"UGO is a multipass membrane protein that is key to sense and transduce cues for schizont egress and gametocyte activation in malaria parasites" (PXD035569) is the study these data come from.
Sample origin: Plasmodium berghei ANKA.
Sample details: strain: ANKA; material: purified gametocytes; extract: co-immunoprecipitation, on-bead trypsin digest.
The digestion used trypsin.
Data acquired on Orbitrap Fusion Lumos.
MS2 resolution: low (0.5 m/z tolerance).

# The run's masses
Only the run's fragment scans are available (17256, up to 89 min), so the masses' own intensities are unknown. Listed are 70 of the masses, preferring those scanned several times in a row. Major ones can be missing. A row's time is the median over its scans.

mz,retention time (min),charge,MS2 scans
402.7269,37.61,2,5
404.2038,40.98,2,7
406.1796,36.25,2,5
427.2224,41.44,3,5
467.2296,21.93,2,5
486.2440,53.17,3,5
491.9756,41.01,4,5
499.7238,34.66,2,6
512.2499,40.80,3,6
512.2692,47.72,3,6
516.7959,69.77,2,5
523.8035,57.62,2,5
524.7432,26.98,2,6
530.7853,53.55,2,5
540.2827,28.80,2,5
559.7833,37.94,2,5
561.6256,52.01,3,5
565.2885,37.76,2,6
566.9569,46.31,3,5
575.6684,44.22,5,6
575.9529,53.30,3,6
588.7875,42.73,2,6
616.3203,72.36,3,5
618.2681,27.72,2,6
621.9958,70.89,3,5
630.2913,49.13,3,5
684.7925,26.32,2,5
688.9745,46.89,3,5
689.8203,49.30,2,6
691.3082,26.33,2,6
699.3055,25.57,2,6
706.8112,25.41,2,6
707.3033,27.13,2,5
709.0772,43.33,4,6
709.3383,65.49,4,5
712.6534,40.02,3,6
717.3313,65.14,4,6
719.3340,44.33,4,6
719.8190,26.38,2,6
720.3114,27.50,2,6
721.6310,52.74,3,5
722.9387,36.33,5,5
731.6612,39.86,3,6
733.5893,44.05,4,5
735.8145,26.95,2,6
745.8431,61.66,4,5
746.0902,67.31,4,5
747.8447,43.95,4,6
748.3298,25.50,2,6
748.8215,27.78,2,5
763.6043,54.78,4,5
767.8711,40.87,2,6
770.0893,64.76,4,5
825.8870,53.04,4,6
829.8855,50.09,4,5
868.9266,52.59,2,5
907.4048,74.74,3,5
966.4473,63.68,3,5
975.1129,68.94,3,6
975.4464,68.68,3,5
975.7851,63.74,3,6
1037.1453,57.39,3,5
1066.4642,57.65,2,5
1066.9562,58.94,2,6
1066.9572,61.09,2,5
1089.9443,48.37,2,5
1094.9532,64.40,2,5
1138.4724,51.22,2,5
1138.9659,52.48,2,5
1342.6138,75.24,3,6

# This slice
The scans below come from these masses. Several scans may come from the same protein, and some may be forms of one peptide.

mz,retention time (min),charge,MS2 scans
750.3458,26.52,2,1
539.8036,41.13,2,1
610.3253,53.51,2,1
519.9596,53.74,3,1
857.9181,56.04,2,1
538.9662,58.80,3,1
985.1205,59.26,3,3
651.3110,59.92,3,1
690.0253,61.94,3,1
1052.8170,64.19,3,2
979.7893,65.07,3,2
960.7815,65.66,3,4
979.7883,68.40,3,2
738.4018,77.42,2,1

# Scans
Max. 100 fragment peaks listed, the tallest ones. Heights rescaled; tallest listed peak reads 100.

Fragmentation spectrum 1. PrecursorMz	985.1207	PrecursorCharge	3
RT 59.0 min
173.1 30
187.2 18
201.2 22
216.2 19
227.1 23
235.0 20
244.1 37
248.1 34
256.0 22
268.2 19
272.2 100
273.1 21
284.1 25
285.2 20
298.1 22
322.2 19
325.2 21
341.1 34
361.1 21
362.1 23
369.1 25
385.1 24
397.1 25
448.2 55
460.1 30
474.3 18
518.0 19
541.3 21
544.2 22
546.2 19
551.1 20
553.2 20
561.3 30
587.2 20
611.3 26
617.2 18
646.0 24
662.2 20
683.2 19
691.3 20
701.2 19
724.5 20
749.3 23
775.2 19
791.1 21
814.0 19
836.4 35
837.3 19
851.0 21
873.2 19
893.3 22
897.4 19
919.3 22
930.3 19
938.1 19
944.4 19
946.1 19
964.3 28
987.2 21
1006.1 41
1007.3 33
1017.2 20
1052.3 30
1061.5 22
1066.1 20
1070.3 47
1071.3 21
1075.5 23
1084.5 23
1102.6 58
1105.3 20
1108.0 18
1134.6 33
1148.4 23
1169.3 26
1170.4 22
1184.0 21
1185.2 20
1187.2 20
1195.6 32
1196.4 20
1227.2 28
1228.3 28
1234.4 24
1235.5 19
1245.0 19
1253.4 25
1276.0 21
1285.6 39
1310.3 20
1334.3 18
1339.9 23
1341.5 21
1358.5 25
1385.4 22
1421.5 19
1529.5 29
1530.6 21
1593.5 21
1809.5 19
What it could be:
1. DGVLDSVTDQDSKD(+57.02)STYSM(+15.99)SSTLSLTK - very weak, 35%
2. DGVLDSVTD(+57.02)QDSKDSTYSM(+15.99)SSTLSLTK - very weak, 20%
3. DGVLDSVTDQD(+57.02)SKDSTYSM(+15.99)SSTLSLTK - very weak, 20%
4. DGVLDSVTDQDSK(+57.02)DSTYSM(+15.99)SSTLSLTK - very weak, 10%
Assigned peaks for the leading candidate:
- y2, 248.1
- y3, 361.1
- y4, 448.2
- y5, 561.3
- y6, 662.2
- y7, 749.3
- y8, 836.4
- y10, 1070.3
- y13, 1421.5
- y14, 1593.5
- y20++, 1134.6
- y21++, 1184.0
- y23++, 1285.6
- y24++, 1341.5
- b2, 173.1
- b3, 272.2
- b4, 385.1
- b6, 587.2
- b20++, 1102.6
- b23++, 1253.4
- y5-NH3, 544.2
- a3, 244.1
- y8 iso1, 837.3
- y10 iso1, 1071.3

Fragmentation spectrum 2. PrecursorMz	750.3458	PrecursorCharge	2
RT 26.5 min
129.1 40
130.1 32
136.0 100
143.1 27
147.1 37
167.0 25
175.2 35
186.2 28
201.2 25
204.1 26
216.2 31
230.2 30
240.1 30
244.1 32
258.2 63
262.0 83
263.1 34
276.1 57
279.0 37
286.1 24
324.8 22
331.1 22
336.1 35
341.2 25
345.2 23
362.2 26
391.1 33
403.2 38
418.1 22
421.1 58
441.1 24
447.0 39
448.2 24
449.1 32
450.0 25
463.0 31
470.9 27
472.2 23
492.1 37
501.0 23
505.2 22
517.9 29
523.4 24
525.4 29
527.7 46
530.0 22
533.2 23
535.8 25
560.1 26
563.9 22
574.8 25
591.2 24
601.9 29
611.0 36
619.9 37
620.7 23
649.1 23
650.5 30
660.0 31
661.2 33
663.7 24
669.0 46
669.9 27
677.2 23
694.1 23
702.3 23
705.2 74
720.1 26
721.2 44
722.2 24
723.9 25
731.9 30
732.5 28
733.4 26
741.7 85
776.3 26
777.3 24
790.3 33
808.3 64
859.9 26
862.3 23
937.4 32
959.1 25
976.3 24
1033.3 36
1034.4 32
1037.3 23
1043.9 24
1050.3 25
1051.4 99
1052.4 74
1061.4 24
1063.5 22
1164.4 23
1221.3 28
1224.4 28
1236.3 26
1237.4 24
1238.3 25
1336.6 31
What it could be:
1. YN(+0.98)GINESTKTDEK - very strong, 99%
From: Tryptophan-rich protein (PBANKA_0623100, A0A509AI62)
Assigned peaks:
- y1, 147.1
- y2, 276.1
- y3, 391.1
- y4, 492.1
- y6, 721.2
- y7, 808.3
- y8, 937.4
- y9, 1051.4
- y10, 1164.4
- y12, 1336.6
- y12++, 669.0
- b2, 279.0
- b3, 336.1
- b4, 449.1
- b11, 1224.4
- y1-H2O, 129.1
- b8-H2O, 862.3
- a4, 421.1
- y6 iso1, 722.2
- y9 iso1, 1052.4

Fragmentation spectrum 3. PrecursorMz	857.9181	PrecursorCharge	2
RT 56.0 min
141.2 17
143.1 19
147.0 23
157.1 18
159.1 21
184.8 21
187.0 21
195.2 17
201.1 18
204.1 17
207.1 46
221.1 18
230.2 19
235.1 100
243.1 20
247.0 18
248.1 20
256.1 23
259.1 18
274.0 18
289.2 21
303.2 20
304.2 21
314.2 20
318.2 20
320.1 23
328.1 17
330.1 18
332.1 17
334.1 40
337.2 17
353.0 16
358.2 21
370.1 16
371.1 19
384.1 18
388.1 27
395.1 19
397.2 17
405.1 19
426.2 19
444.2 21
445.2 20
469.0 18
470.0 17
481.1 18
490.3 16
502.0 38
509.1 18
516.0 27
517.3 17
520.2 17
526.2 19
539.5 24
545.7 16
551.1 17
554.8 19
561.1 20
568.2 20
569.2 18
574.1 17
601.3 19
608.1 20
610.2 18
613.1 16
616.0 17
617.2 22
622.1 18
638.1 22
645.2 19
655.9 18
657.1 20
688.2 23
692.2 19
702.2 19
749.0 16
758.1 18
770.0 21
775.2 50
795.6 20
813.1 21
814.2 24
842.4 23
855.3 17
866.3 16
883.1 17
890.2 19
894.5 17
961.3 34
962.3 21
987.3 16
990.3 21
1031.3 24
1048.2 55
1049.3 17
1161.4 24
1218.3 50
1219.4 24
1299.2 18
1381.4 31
What it could be:
1. YAVYGLSADSADNQLK - very strong, 99%
From: Peroxiredoxin, putative (PBANKA_0511400, A0A509AIC7)
Assigned peaks:
- y1, 147.0
- y3, 388.1
- y4, 502.0
- y5, 617.2
- y6, 688.2
- y7, 775.2
- y8, 890.2
- y9, 961.3
- y9++, 481.1
- y10, 1048.2
- y11, 1161.4
- y12, 1218.3
- y13, 1381.4
- b2, 235.1
- b3, 334.1
- y3-H2O, 370.1
- a2, 207.1
- a4, 469.0
- y9 iso1, 962.3
- y10 iso1, 1049.3
- y12 iso1, 1219.4

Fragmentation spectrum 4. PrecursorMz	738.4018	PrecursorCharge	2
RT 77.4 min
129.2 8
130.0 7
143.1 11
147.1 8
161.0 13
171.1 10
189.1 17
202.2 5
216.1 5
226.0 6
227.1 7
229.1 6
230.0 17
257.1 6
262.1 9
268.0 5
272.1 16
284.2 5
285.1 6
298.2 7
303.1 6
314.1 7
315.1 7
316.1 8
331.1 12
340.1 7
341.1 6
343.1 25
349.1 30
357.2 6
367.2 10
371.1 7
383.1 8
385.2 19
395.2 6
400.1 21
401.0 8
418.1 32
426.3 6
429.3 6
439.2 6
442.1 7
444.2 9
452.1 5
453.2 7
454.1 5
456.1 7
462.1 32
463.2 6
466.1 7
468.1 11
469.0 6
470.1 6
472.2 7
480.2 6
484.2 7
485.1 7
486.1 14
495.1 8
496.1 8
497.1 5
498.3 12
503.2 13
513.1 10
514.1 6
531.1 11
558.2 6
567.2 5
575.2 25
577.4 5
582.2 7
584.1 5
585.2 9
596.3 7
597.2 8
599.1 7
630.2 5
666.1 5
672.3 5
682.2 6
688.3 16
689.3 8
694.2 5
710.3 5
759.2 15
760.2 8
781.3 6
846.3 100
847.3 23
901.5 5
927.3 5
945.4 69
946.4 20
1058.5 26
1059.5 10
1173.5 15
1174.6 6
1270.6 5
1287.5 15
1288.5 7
What it could be:
1. STNDLVSALLLSDK - very strong, 99%
From: V-type proton ATPase subunit a (PBANKA_1223800, A0A509ANL4)
Assigned peaks:
- y1, 147.1
- y2, 262.1
- y3, 349.1
- y4, 462.1
- y5, 575.2
- y6, 688.3
- y7, 759.2
- y8, 846.3
- y9, 945.4
- y10, 1058.5
- y11, 1173.5
- y12, 1287.5
- b2, 189.1
- b3, 303.1
- b4, 418.1
- b5, 531.1
- b6, 630.2
- y4-H2O, 444.2
- y5-NH3, 558.2
- y12-NH3, 1270.6
- b3-H2O, 285.1
- b4-H2O, 400.1
- b5-H2O, 513.1
- a2, 161.0
- a5, 503.2
- y4 iso1, 463.2
- y6 iso1, 689.3
- y8 iso1, 847.3
- y9 iso1, 946.4
- y10 iso1, 1059.5
- y11 iso1, 1174.6
- y12 iso1, 1288.5

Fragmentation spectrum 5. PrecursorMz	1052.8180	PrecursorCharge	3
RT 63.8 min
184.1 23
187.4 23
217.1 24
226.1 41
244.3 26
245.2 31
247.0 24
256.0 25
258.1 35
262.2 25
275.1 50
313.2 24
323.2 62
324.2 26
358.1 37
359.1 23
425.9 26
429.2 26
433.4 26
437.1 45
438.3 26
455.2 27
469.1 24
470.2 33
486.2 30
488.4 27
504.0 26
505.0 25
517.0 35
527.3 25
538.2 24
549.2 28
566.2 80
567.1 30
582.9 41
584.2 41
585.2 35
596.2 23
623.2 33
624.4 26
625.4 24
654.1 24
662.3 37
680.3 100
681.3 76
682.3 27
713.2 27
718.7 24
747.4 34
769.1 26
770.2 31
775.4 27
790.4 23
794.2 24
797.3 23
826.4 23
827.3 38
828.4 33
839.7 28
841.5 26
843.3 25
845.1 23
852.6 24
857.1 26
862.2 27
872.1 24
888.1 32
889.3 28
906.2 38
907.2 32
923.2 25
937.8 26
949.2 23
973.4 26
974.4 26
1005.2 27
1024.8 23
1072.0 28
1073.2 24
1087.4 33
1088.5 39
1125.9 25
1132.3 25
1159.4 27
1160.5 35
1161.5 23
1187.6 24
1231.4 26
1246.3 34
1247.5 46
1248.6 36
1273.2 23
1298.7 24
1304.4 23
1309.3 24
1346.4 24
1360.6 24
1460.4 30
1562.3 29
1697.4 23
What it could be:
1. NC(+57.02)GGDC(+57.02)KPC(+57.02)IC(+57.02)TGSEVSSVFIFPPKPKD - strong, 90%
Assigned peaks:
- y2, 262.2
- y3, 359.1
- y4++, 244.3
- y5, 584.2
- y6, 681.3
- y7, 828.4
- y9, 1088.5
- y10, 1187.6
- y22++, 1247.5
- b2, 275.1
- b5, 504.0
- y4-NH3, 470.2
- b11-H2O, 1304.4
- b14-H2O++, 775.4
- b15-H2O++, 839.7
- a2, 247.0
- y6 iso1, 682.3

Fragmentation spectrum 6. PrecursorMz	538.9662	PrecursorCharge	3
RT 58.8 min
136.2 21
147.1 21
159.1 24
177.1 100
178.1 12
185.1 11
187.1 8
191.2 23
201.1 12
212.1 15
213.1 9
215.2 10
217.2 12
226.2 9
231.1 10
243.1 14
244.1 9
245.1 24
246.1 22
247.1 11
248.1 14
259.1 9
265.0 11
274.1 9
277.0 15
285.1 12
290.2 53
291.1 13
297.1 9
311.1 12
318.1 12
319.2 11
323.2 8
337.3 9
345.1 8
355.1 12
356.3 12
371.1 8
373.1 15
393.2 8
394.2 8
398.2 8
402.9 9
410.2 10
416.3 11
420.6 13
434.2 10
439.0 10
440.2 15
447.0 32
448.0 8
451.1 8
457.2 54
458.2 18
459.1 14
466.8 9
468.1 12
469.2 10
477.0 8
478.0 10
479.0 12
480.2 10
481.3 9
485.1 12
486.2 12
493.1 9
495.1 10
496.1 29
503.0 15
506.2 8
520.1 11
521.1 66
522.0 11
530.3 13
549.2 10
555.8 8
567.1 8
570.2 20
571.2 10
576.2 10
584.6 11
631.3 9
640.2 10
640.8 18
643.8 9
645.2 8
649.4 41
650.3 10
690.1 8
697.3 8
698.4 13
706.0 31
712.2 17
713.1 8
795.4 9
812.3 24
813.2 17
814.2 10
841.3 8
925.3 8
What it could be:
1. (+57.02)-FLEENINKLPNVK - strong, 90%
From: V-type proton ATPase subunit a (PBANKA_1223800, A0A509ANL4)
Assigned peaks:
- y1, 147.1
- y4, 457.2
- y5, 570.2
- y6, 698.4
- y7, 812.3
- y11++, 649.4
- y12++, 706.0
- b2, 318.1
- b3, 447.0
- b4, 576.2
- b5, 690.1
- a1, 177.1
- a2, 290.2
- b3 iso1, 448.0
- y4 iso1, 458.2

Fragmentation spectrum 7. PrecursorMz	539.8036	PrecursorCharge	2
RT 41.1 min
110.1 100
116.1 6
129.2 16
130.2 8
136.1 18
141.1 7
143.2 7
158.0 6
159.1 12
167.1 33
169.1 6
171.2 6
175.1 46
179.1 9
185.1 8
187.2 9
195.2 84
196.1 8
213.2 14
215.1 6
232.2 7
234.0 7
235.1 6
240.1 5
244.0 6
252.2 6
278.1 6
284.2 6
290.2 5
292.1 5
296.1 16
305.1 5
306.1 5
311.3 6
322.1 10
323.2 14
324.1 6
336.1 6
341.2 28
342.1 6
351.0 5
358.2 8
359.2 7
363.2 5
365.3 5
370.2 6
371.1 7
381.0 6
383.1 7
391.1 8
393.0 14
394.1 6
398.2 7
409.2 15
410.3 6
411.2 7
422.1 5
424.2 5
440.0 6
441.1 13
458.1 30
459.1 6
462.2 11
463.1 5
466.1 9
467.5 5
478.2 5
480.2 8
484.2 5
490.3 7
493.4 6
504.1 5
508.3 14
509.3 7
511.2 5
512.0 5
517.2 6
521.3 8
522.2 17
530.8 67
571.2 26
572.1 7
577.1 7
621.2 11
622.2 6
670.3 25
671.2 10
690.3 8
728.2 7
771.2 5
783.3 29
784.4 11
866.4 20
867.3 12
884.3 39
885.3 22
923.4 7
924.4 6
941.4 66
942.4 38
What it could be:
1. HGTLVLPADR - very strong, 99%
From: V-type proton ATPase subunit a (PBANKA_1223800, A0A509ANL4)
Assigned peaks:
- y1, 175.1
- y4, 458.1
- y5, 571.2
- y6, 670.3
- y7, 783.3
- y8, 884.3
- y9, 941.4
- b2, 195.2
- b3, 296.1
- b4, 409.2
- b5, 508.3
- b6, 621.2
- y4-NH3, 441.1
- y8-H2O, 866.4
- y9-H2O, 923.4
- b3-H2O, 278.1
- b4-H2O, 391.1
- a2, 167.1
- a4, 381.0
- a5, 480.2
- p-H2O++, 530.8
- b4 iso1, 410.3
- y4 iso1, 459.1
- y5 iso1, 572.1
- b6 iso1, 622.2
- y6 iso1, 671.2
- y7 iso1, 784.4
- y8-H2O iso1, 867.3
- y8 iso1, 885.3
- y9 iso1, 942.4

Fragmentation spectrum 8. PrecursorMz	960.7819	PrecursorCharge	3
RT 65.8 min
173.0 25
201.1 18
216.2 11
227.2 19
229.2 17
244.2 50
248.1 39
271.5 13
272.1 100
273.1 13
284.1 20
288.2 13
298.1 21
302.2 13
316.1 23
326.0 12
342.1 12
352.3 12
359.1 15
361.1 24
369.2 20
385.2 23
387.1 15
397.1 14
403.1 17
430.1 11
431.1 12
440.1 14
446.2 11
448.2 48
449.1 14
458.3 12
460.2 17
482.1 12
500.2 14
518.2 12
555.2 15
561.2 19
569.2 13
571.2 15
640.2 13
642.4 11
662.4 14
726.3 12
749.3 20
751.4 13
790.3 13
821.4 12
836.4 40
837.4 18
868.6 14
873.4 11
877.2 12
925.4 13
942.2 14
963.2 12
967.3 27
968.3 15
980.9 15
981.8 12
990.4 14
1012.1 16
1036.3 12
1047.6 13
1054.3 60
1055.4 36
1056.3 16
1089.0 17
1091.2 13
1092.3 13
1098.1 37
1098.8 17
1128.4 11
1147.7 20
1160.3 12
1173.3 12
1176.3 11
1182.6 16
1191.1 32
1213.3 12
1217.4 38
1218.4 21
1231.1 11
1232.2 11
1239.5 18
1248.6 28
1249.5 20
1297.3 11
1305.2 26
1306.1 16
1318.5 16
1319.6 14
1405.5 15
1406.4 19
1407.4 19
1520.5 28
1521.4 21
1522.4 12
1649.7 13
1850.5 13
What it could be:
1. DGVLDSVTDQDSKDSTYSMSSTLSLTK - very strong, 99%
Assigned peaks:
- y2, 248.1
- y3, 361.1
- y4, 448.2
- y5, 561.2
- y6, 662.4
- y7, 749.3
- y8, 836.4
- y9, 967.3
- y10, 1054.3
- y11, 1217.4
- y12, 1318.5
- y13, 1405.5
- y14, 1520.5
- y16++, 868.6
- y18++, 990.4
- y19++, 1047.6
- y20++, 1098.1
- y21++, 1147.7
- y22++, 1191.1
- y23++, 1248.6
- y24++, 1305.2
- b2, 173.0
- b3, 272.1
- b4, 385.2
- b5, 500.2
- b22++, 1160.3
- y4-H2O, 430.1
- y4-NH3, 431.1
- b5-H2O, 482.1
- b6-H2O, 569.2
- b11-NH3, 1128.4
- a3, 244.2
- y4 iso1, 449.1
- y8 iso1, 837.4
- y9 iso1, 968.3
- y10 iso1, 1055.4
- y11 iso1, 1218.4
- y12 iso1, 1319.6
- y14 iso1, 1521.4

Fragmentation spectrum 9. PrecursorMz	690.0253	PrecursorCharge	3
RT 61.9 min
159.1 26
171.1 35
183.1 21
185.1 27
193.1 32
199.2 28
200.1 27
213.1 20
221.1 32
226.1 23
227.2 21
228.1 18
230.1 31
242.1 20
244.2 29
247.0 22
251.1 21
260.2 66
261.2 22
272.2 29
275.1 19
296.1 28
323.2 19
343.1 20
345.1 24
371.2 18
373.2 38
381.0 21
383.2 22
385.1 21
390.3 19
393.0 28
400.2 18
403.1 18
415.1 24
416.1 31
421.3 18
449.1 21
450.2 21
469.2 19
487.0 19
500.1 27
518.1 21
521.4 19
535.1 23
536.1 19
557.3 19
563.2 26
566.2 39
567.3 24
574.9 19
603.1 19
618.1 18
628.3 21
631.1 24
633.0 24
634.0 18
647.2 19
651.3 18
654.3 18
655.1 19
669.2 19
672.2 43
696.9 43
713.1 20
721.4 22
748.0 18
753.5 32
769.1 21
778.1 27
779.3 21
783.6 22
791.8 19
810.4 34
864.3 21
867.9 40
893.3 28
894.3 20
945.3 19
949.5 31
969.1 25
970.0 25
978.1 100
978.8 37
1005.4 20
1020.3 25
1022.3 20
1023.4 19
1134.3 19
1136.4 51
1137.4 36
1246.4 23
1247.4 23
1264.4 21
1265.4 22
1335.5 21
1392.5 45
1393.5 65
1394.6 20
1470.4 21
What it could be:
1. IGYDNIGAKNEDEYLLLK - very strong, 99%
From: V-type proton ATPase subunit a (PBANKA_1223800, A0A509ANL4)
Assigned peaks:
- y2, 260.2
- y3, 373.2
- y7, 893.3
- y8, 1022.3
- y9, 1136.4
- y10, 1264.4
- y10++, 633.0
- y11, 1335.5
- y12, 1392.5
- y12++, 696.9
- y13++, 753.5
- y14++, 810.4
- y15++, 867.9
- y16++, 949.5
- y17++, 978.1
- b2, 171.1
- b4, 449.1
- b5, 563.2
- b14++, 791.8
- y2-H2O, 242.1
- y4-NH3, 469.2
- y7 iso1, 894.3
- y9 iso1, 1137.4

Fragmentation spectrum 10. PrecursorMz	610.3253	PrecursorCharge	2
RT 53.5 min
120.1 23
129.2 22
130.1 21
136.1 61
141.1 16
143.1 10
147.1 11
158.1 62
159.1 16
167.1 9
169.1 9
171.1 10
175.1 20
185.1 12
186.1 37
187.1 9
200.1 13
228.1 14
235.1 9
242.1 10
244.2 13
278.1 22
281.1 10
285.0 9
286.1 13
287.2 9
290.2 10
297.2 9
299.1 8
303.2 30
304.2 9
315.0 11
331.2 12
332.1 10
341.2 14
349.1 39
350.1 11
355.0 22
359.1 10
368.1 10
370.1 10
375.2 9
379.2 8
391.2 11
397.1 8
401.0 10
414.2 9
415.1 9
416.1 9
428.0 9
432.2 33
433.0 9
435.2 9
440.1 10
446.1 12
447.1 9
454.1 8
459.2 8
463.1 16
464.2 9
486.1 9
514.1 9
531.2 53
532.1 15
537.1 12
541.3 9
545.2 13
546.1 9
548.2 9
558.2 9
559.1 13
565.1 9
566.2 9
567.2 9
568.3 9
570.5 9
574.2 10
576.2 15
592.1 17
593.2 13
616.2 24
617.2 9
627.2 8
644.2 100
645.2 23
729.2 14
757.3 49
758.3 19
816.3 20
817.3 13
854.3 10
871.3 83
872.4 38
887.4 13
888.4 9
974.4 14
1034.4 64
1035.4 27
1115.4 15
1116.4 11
What it could be:
1. NAYNILVEQR - very strong, 99%
From: Translocon component PTEX150 (PBANKA_1008500, A0A509AMM9)
Assigned peaks:
- y1, 175.1
- y2, 303.2
- y3, 432.2
- y4, 531.2
- y5, 644.2
- y6, 757.3
- y7, 871.3
- y8, 1034.4
- b2, 186.1
- b3, 349.1
- b4, 463.1
- b5, 576.2
- y2-NH3, 286.1
- b2-NH3, 169.1
- b3-H2O, 331.2
- b4-NH3, 446.1
- b5-H2O, 558.2
- b5-NH3, 559.1
- a2, 158.1
- a4, 435.2
- imm. Y, 136.1
- b3 iso1, 350.1
- y3 iso1, 433.0
- y4 iso1, 532.1
- y5 iso1, 645.2
- y6 iso1, 758.3
- y7 iso1, 872.4
- y8 iso1, 1035.4

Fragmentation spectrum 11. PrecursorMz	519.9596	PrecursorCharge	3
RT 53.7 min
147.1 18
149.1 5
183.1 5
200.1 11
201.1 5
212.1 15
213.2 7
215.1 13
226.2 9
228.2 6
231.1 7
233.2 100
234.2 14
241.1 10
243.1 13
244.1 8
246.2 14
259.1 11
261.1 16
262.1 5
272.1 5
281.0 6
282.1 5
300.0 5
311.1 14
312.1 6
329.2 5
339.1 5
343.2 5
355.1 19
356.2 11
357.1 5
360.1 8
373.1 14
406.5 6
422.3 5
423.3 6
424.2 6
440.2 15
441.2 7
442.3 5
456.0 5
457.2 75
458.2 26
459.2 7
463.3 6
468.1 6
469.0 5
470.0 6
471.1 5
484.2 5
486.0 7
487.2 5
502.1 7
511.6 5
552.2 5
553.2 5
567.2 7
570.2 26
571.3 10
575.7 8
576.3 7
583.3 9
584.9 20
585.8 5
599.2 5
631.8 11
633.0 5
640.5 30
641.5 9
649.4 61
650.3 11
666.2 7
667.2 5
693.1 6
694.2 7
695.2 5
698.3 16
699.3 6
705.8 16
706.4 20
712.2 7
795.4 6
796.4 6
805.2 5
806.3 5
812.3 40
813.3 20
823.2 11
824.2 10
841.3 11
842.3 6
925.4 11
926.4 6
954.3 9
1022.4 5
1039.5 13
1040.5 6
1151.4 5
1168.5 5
Relative to scan 6, the neutral mass is about 57.02 Da lighter. Recurring here: scan 6's y1, y4, y5, y6, y7, y11++ and y12++. Shifted by that mass: scan 6's b2 to 261.1.
What it could be:
1. FLEENINKLPNVK - very strong, 99%
From: V-type proton ATPase subunit a (PBANKA_1223800, A0A509ANL4)
Assigned peaks:
- y1, 147.1
- y2, 246.2
- y3, 360.1
- y4, 457.2
- y5, 570.2
- y6, 698.3
- y7, 812.3
- y8, 925.4
- y8++, 463.3
- y9, 1039.5
- y10, 1168.5
- y10++, 584.9
- y11++, 649.4
- y12++, 705.8
- b2, 261.1
- y4-NH3, 440.2
- y5-H2O, 552.2
- y5-NH3, 553.2
- y11-H2O++, 640.5
- a2, 233.2
- y4 iso1, 458.2
- y5 iso1, 571.3
- y6 iso1, 699.3
- y7 iso1, 813.3
- y8 iso1, 926.4
- y9 iso1, 1040.5

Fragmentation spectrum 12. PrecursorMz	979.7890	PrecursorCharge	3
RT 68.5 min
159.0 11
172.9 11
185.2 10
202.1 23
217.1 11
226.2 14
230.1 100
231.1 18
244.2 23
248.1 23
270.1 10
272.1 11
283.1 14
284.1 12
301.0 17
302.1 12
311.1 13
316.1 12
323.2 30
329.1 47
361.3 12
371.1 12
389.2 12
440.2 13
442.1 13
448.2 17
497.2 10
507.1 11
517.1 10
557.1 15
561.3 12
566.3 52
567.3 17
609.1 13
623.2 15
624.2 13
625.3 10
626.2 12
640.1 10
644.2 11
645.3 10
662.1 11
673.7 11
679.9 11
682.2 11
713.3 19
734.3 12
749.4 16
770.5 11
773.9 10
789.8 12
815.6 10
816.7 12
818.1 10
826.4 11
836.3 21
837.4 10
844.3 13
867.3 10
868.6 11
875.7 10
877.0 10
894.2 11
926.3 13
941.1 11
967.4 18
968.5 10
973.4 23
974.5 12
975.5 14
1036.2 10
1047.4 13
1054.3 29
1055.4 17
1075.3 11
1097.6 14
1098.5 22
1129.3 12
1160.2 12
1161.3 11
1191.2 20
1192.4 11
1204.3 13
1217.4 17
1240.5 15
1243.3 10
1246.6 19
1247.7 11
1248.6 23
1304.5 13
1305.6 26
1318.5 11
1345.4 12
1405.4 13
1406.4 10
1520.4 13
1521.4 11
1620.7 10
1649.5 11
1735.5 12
Against scan 8, the neutral mass is about 57.02 Da heavier. Recurring here: scan 8's y9, y10, y11, y12, y16++, y19++, y22++ and y23++. Shifted by that mass: that scan's b2 to 230.1, b3 to 329.1, b4 to 442.1, b5 to 557.1.
What it could be:
1. (+57.02)-DGVLDSVTDQDSKDSTYSMSSTLSLTK - moderate, 70%
2. D(+57.02)GVLDSVTDQDSKDSTYSMSSTLSLTK - very weak, 5%
Assigned peaks for the leading candidate:
- y2, 248.1
- y3, 361.3
- y4, 448.2
- y5, 561.3
- y7, 749.4
- y8, 836.3
- y9, 967.4
- y10, 1054.3
- y11, 1217.4
- y12, 1318.5
- y16++, 868.6
- y17++, 926.3
- y19++, 1047.4
- y22++, 1191.2
- y23++, 1248.6
- b1, 172.9
- b2, 230.1
- b3, 329.1
- b4, 442.1
- b5, 557.1
- b6, 644.2
- b8, 844.3
- b3-H2O, 311.1
- b6-H2O, 626.2
- b8-H2O, 826.4
- a2, 202.1
- a3, 301.0
- y8 iso1, 837.4
- y9 iso1, 968.5
- y10 iso1, 1055.4

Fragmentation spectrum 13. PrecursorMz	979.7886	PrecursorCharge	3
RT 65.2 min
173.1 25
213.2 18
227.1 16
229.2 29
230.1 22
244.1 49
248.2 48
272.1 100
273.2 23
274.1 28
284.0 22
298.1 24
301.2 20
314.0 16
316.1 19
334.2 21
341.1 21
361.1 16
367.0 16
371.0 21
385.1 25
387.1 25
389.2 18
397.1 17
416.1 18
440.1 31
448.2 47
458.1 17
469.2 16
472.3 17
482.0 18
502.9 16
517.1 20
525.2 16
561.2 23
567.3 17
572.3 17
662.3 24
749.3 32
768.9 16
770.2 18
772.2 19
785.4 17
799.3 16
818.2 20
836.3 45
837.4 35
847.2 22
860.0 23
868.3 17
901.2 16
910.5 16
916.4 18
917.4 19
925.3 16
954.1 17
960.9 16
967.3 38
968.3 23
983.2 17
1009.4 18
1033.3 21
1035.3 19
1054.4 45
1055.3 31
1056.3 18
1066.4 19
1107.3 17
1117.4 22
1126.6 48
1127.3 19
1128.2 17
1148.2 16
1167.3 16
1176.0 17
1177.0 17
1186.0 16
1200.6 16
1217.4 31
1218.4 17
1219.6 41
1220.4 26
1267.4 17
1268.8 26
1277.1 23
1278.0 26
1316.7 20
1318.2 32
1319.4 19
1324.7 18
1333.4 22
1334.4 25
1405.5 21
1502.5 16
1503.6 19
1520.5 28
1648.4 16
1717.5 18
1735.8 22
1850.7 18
What it could be:
1. DGVLDSVTDQD(+57.02)SKDSTYSMSSTLSLTK - very weak, 35%
2. DGVLDSVTD(+57.02)QDSKDSTYSMSSTLSLTK - very weak, 25%
3. DGVLDSVTDQDSK(+57.02)DSTYSMSSTLSLTK - very weak, 5%
Assigned peaks for the leading candidate:
- y2, 248.2
- y3, 361.1
- y4, 448.2
- y5, 561.2
- y6, 662.3
- y7, 749.3
- y8, 836.3
- y9, 967.3
- y10, 1054.4
- y11, 1217.4
- y12, 1318.2
- y13, 1405.5
- y14, 1520.5
- y16, 1735.8
- y16++, 868.3
- y20++, 1126.6
- y21++, 1176.0
- y22++, 1219.6
- y23++, 1277.1
- y24++, 1333.4
- b2, 173.1
- b3, 272.1
- b4, 385.1
- b5-H2O, 482.0
- a3, 244.1
- y9 iso1, 968.3
- y10 iso1, 1055.3
- y11 iso1, 1218.4

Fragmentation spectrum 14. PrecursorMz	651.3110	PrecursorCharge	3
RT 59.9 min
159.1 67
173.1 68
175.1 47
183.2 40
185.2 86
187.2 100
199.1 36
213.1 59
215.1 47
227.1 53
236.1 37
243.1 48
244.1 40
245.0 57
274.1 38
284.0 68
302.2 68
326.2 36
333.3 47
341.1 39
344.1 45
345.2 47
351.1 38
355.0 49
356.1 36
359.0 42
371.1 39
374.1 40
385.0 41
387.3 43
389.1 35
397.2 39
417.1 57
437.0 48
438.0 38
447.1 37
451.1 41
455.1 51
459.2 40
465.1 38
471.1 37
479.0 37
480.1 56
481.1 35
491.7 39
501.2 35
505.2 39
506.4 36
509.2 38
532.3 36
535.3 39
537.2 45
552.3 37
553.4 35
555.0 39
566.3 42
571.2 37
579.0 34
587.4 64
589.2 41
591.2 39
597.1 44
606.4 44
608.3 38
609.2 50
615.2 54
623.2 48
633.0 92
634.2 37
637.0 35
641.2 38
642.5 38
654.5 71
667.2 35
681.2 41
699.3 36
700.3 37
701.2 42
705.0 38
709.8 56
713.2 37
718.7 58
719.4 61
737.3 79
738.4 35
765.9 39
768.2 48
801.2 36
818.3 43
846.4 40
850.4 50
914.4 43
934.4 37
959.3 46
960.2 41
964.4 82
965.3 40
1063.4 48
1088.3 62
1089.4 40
What it could be:
1. DGEDVEDEVNIKEFSVK - very strong, 99%
From: Translocon component PTEX150 (PBANKA_1008500, A0A509AMM9)
Assigned peaks:
- y3, 333.3
- y4, 480.1
- y5, 609.2
- y6, 737.3
- y7, 850.4
- y8, 964.4
- y9, 1063.4
- y9++, 532.3
- y11++, 654.5
- y12++, 718.7
- b2, 173.1
- b3, 302.2
- b4, 417.1
- b11++, 608.3
- y6 iso1, 738.4
- y8 iso1, 965.3

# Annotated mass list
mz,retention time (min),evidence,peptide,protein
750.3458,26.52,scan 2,YN(+0.98)GINESTKTDEK,Tryptophan-rich protein (A0A509AI62)
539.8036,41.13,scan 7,HGTLVLPADR,V-type proton ATPase subunit a (A0A509ANL4)
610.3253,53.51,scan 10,NAYNILVEQR,Translocon component PTEX150 (A0A509AMM9)
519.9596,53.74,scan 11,FLEENINKLPNVK,V-type proton ATPase subunit a (A0A509ANL4)
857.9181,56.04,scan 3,YAVYGLSADSADNQLK,"Peroxiredoxin, putative (A0A509AIC7)"
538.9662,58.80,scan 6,(+57.02)-FLEENINKLPNVK,V-type proton ATPase subunit a (A0A509ANL4)
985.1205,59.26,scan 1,DGVLDSVTDQDSKD(+57.02)STYSM(+15.99)SSTLSLTK (site uncertain),-
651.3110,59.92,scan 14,DGEDVEDEVNIKEFSVK,Translocon component PTEX150 (A0A509AMM9)
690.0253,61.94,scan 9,IGYDNIGAKNEDEYLLLK,V-type proton ATPase subunit a (A0A509ANL4)
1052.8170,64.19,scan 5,NC(+57.02)GGDC(+57.02)KPC(+57.02)IC(+57.02)TGSEVSSVFIFPPKPKD,-
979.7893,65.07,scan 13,DGVLDSVTDQD(+57.02)SKDSTYSMSSTLSLTK (only a guess),-
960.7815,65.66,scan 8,DGVLDSVTDQDSKDSTYSMSSTLSLTK,-
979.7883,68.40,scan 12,(+57.02)-DGVLDSVTDQDSKDSTYSMSSTLSLTK (uncertain),-
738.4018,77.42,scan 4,STNDLVSALLLSDK,V-type proton ATPase subunit a (A0A509ANL4)

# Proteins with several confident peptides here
- Scans 4, 6, 7, 9 and 11: 4 peptides of V-type proton ATPase subunit a (PBANKA_1223800, A0A509ANL4). These scans cover residues 11-20, 64-76, 393-406 and 774-791 of its 953 residues.
- Scans 10 and 14: 2 peptides of Translocon component PTEX150 (PBANKA_1008500, A0A509AMM9). These scans cover residues 591-607 and 797-806 of its 919 residues.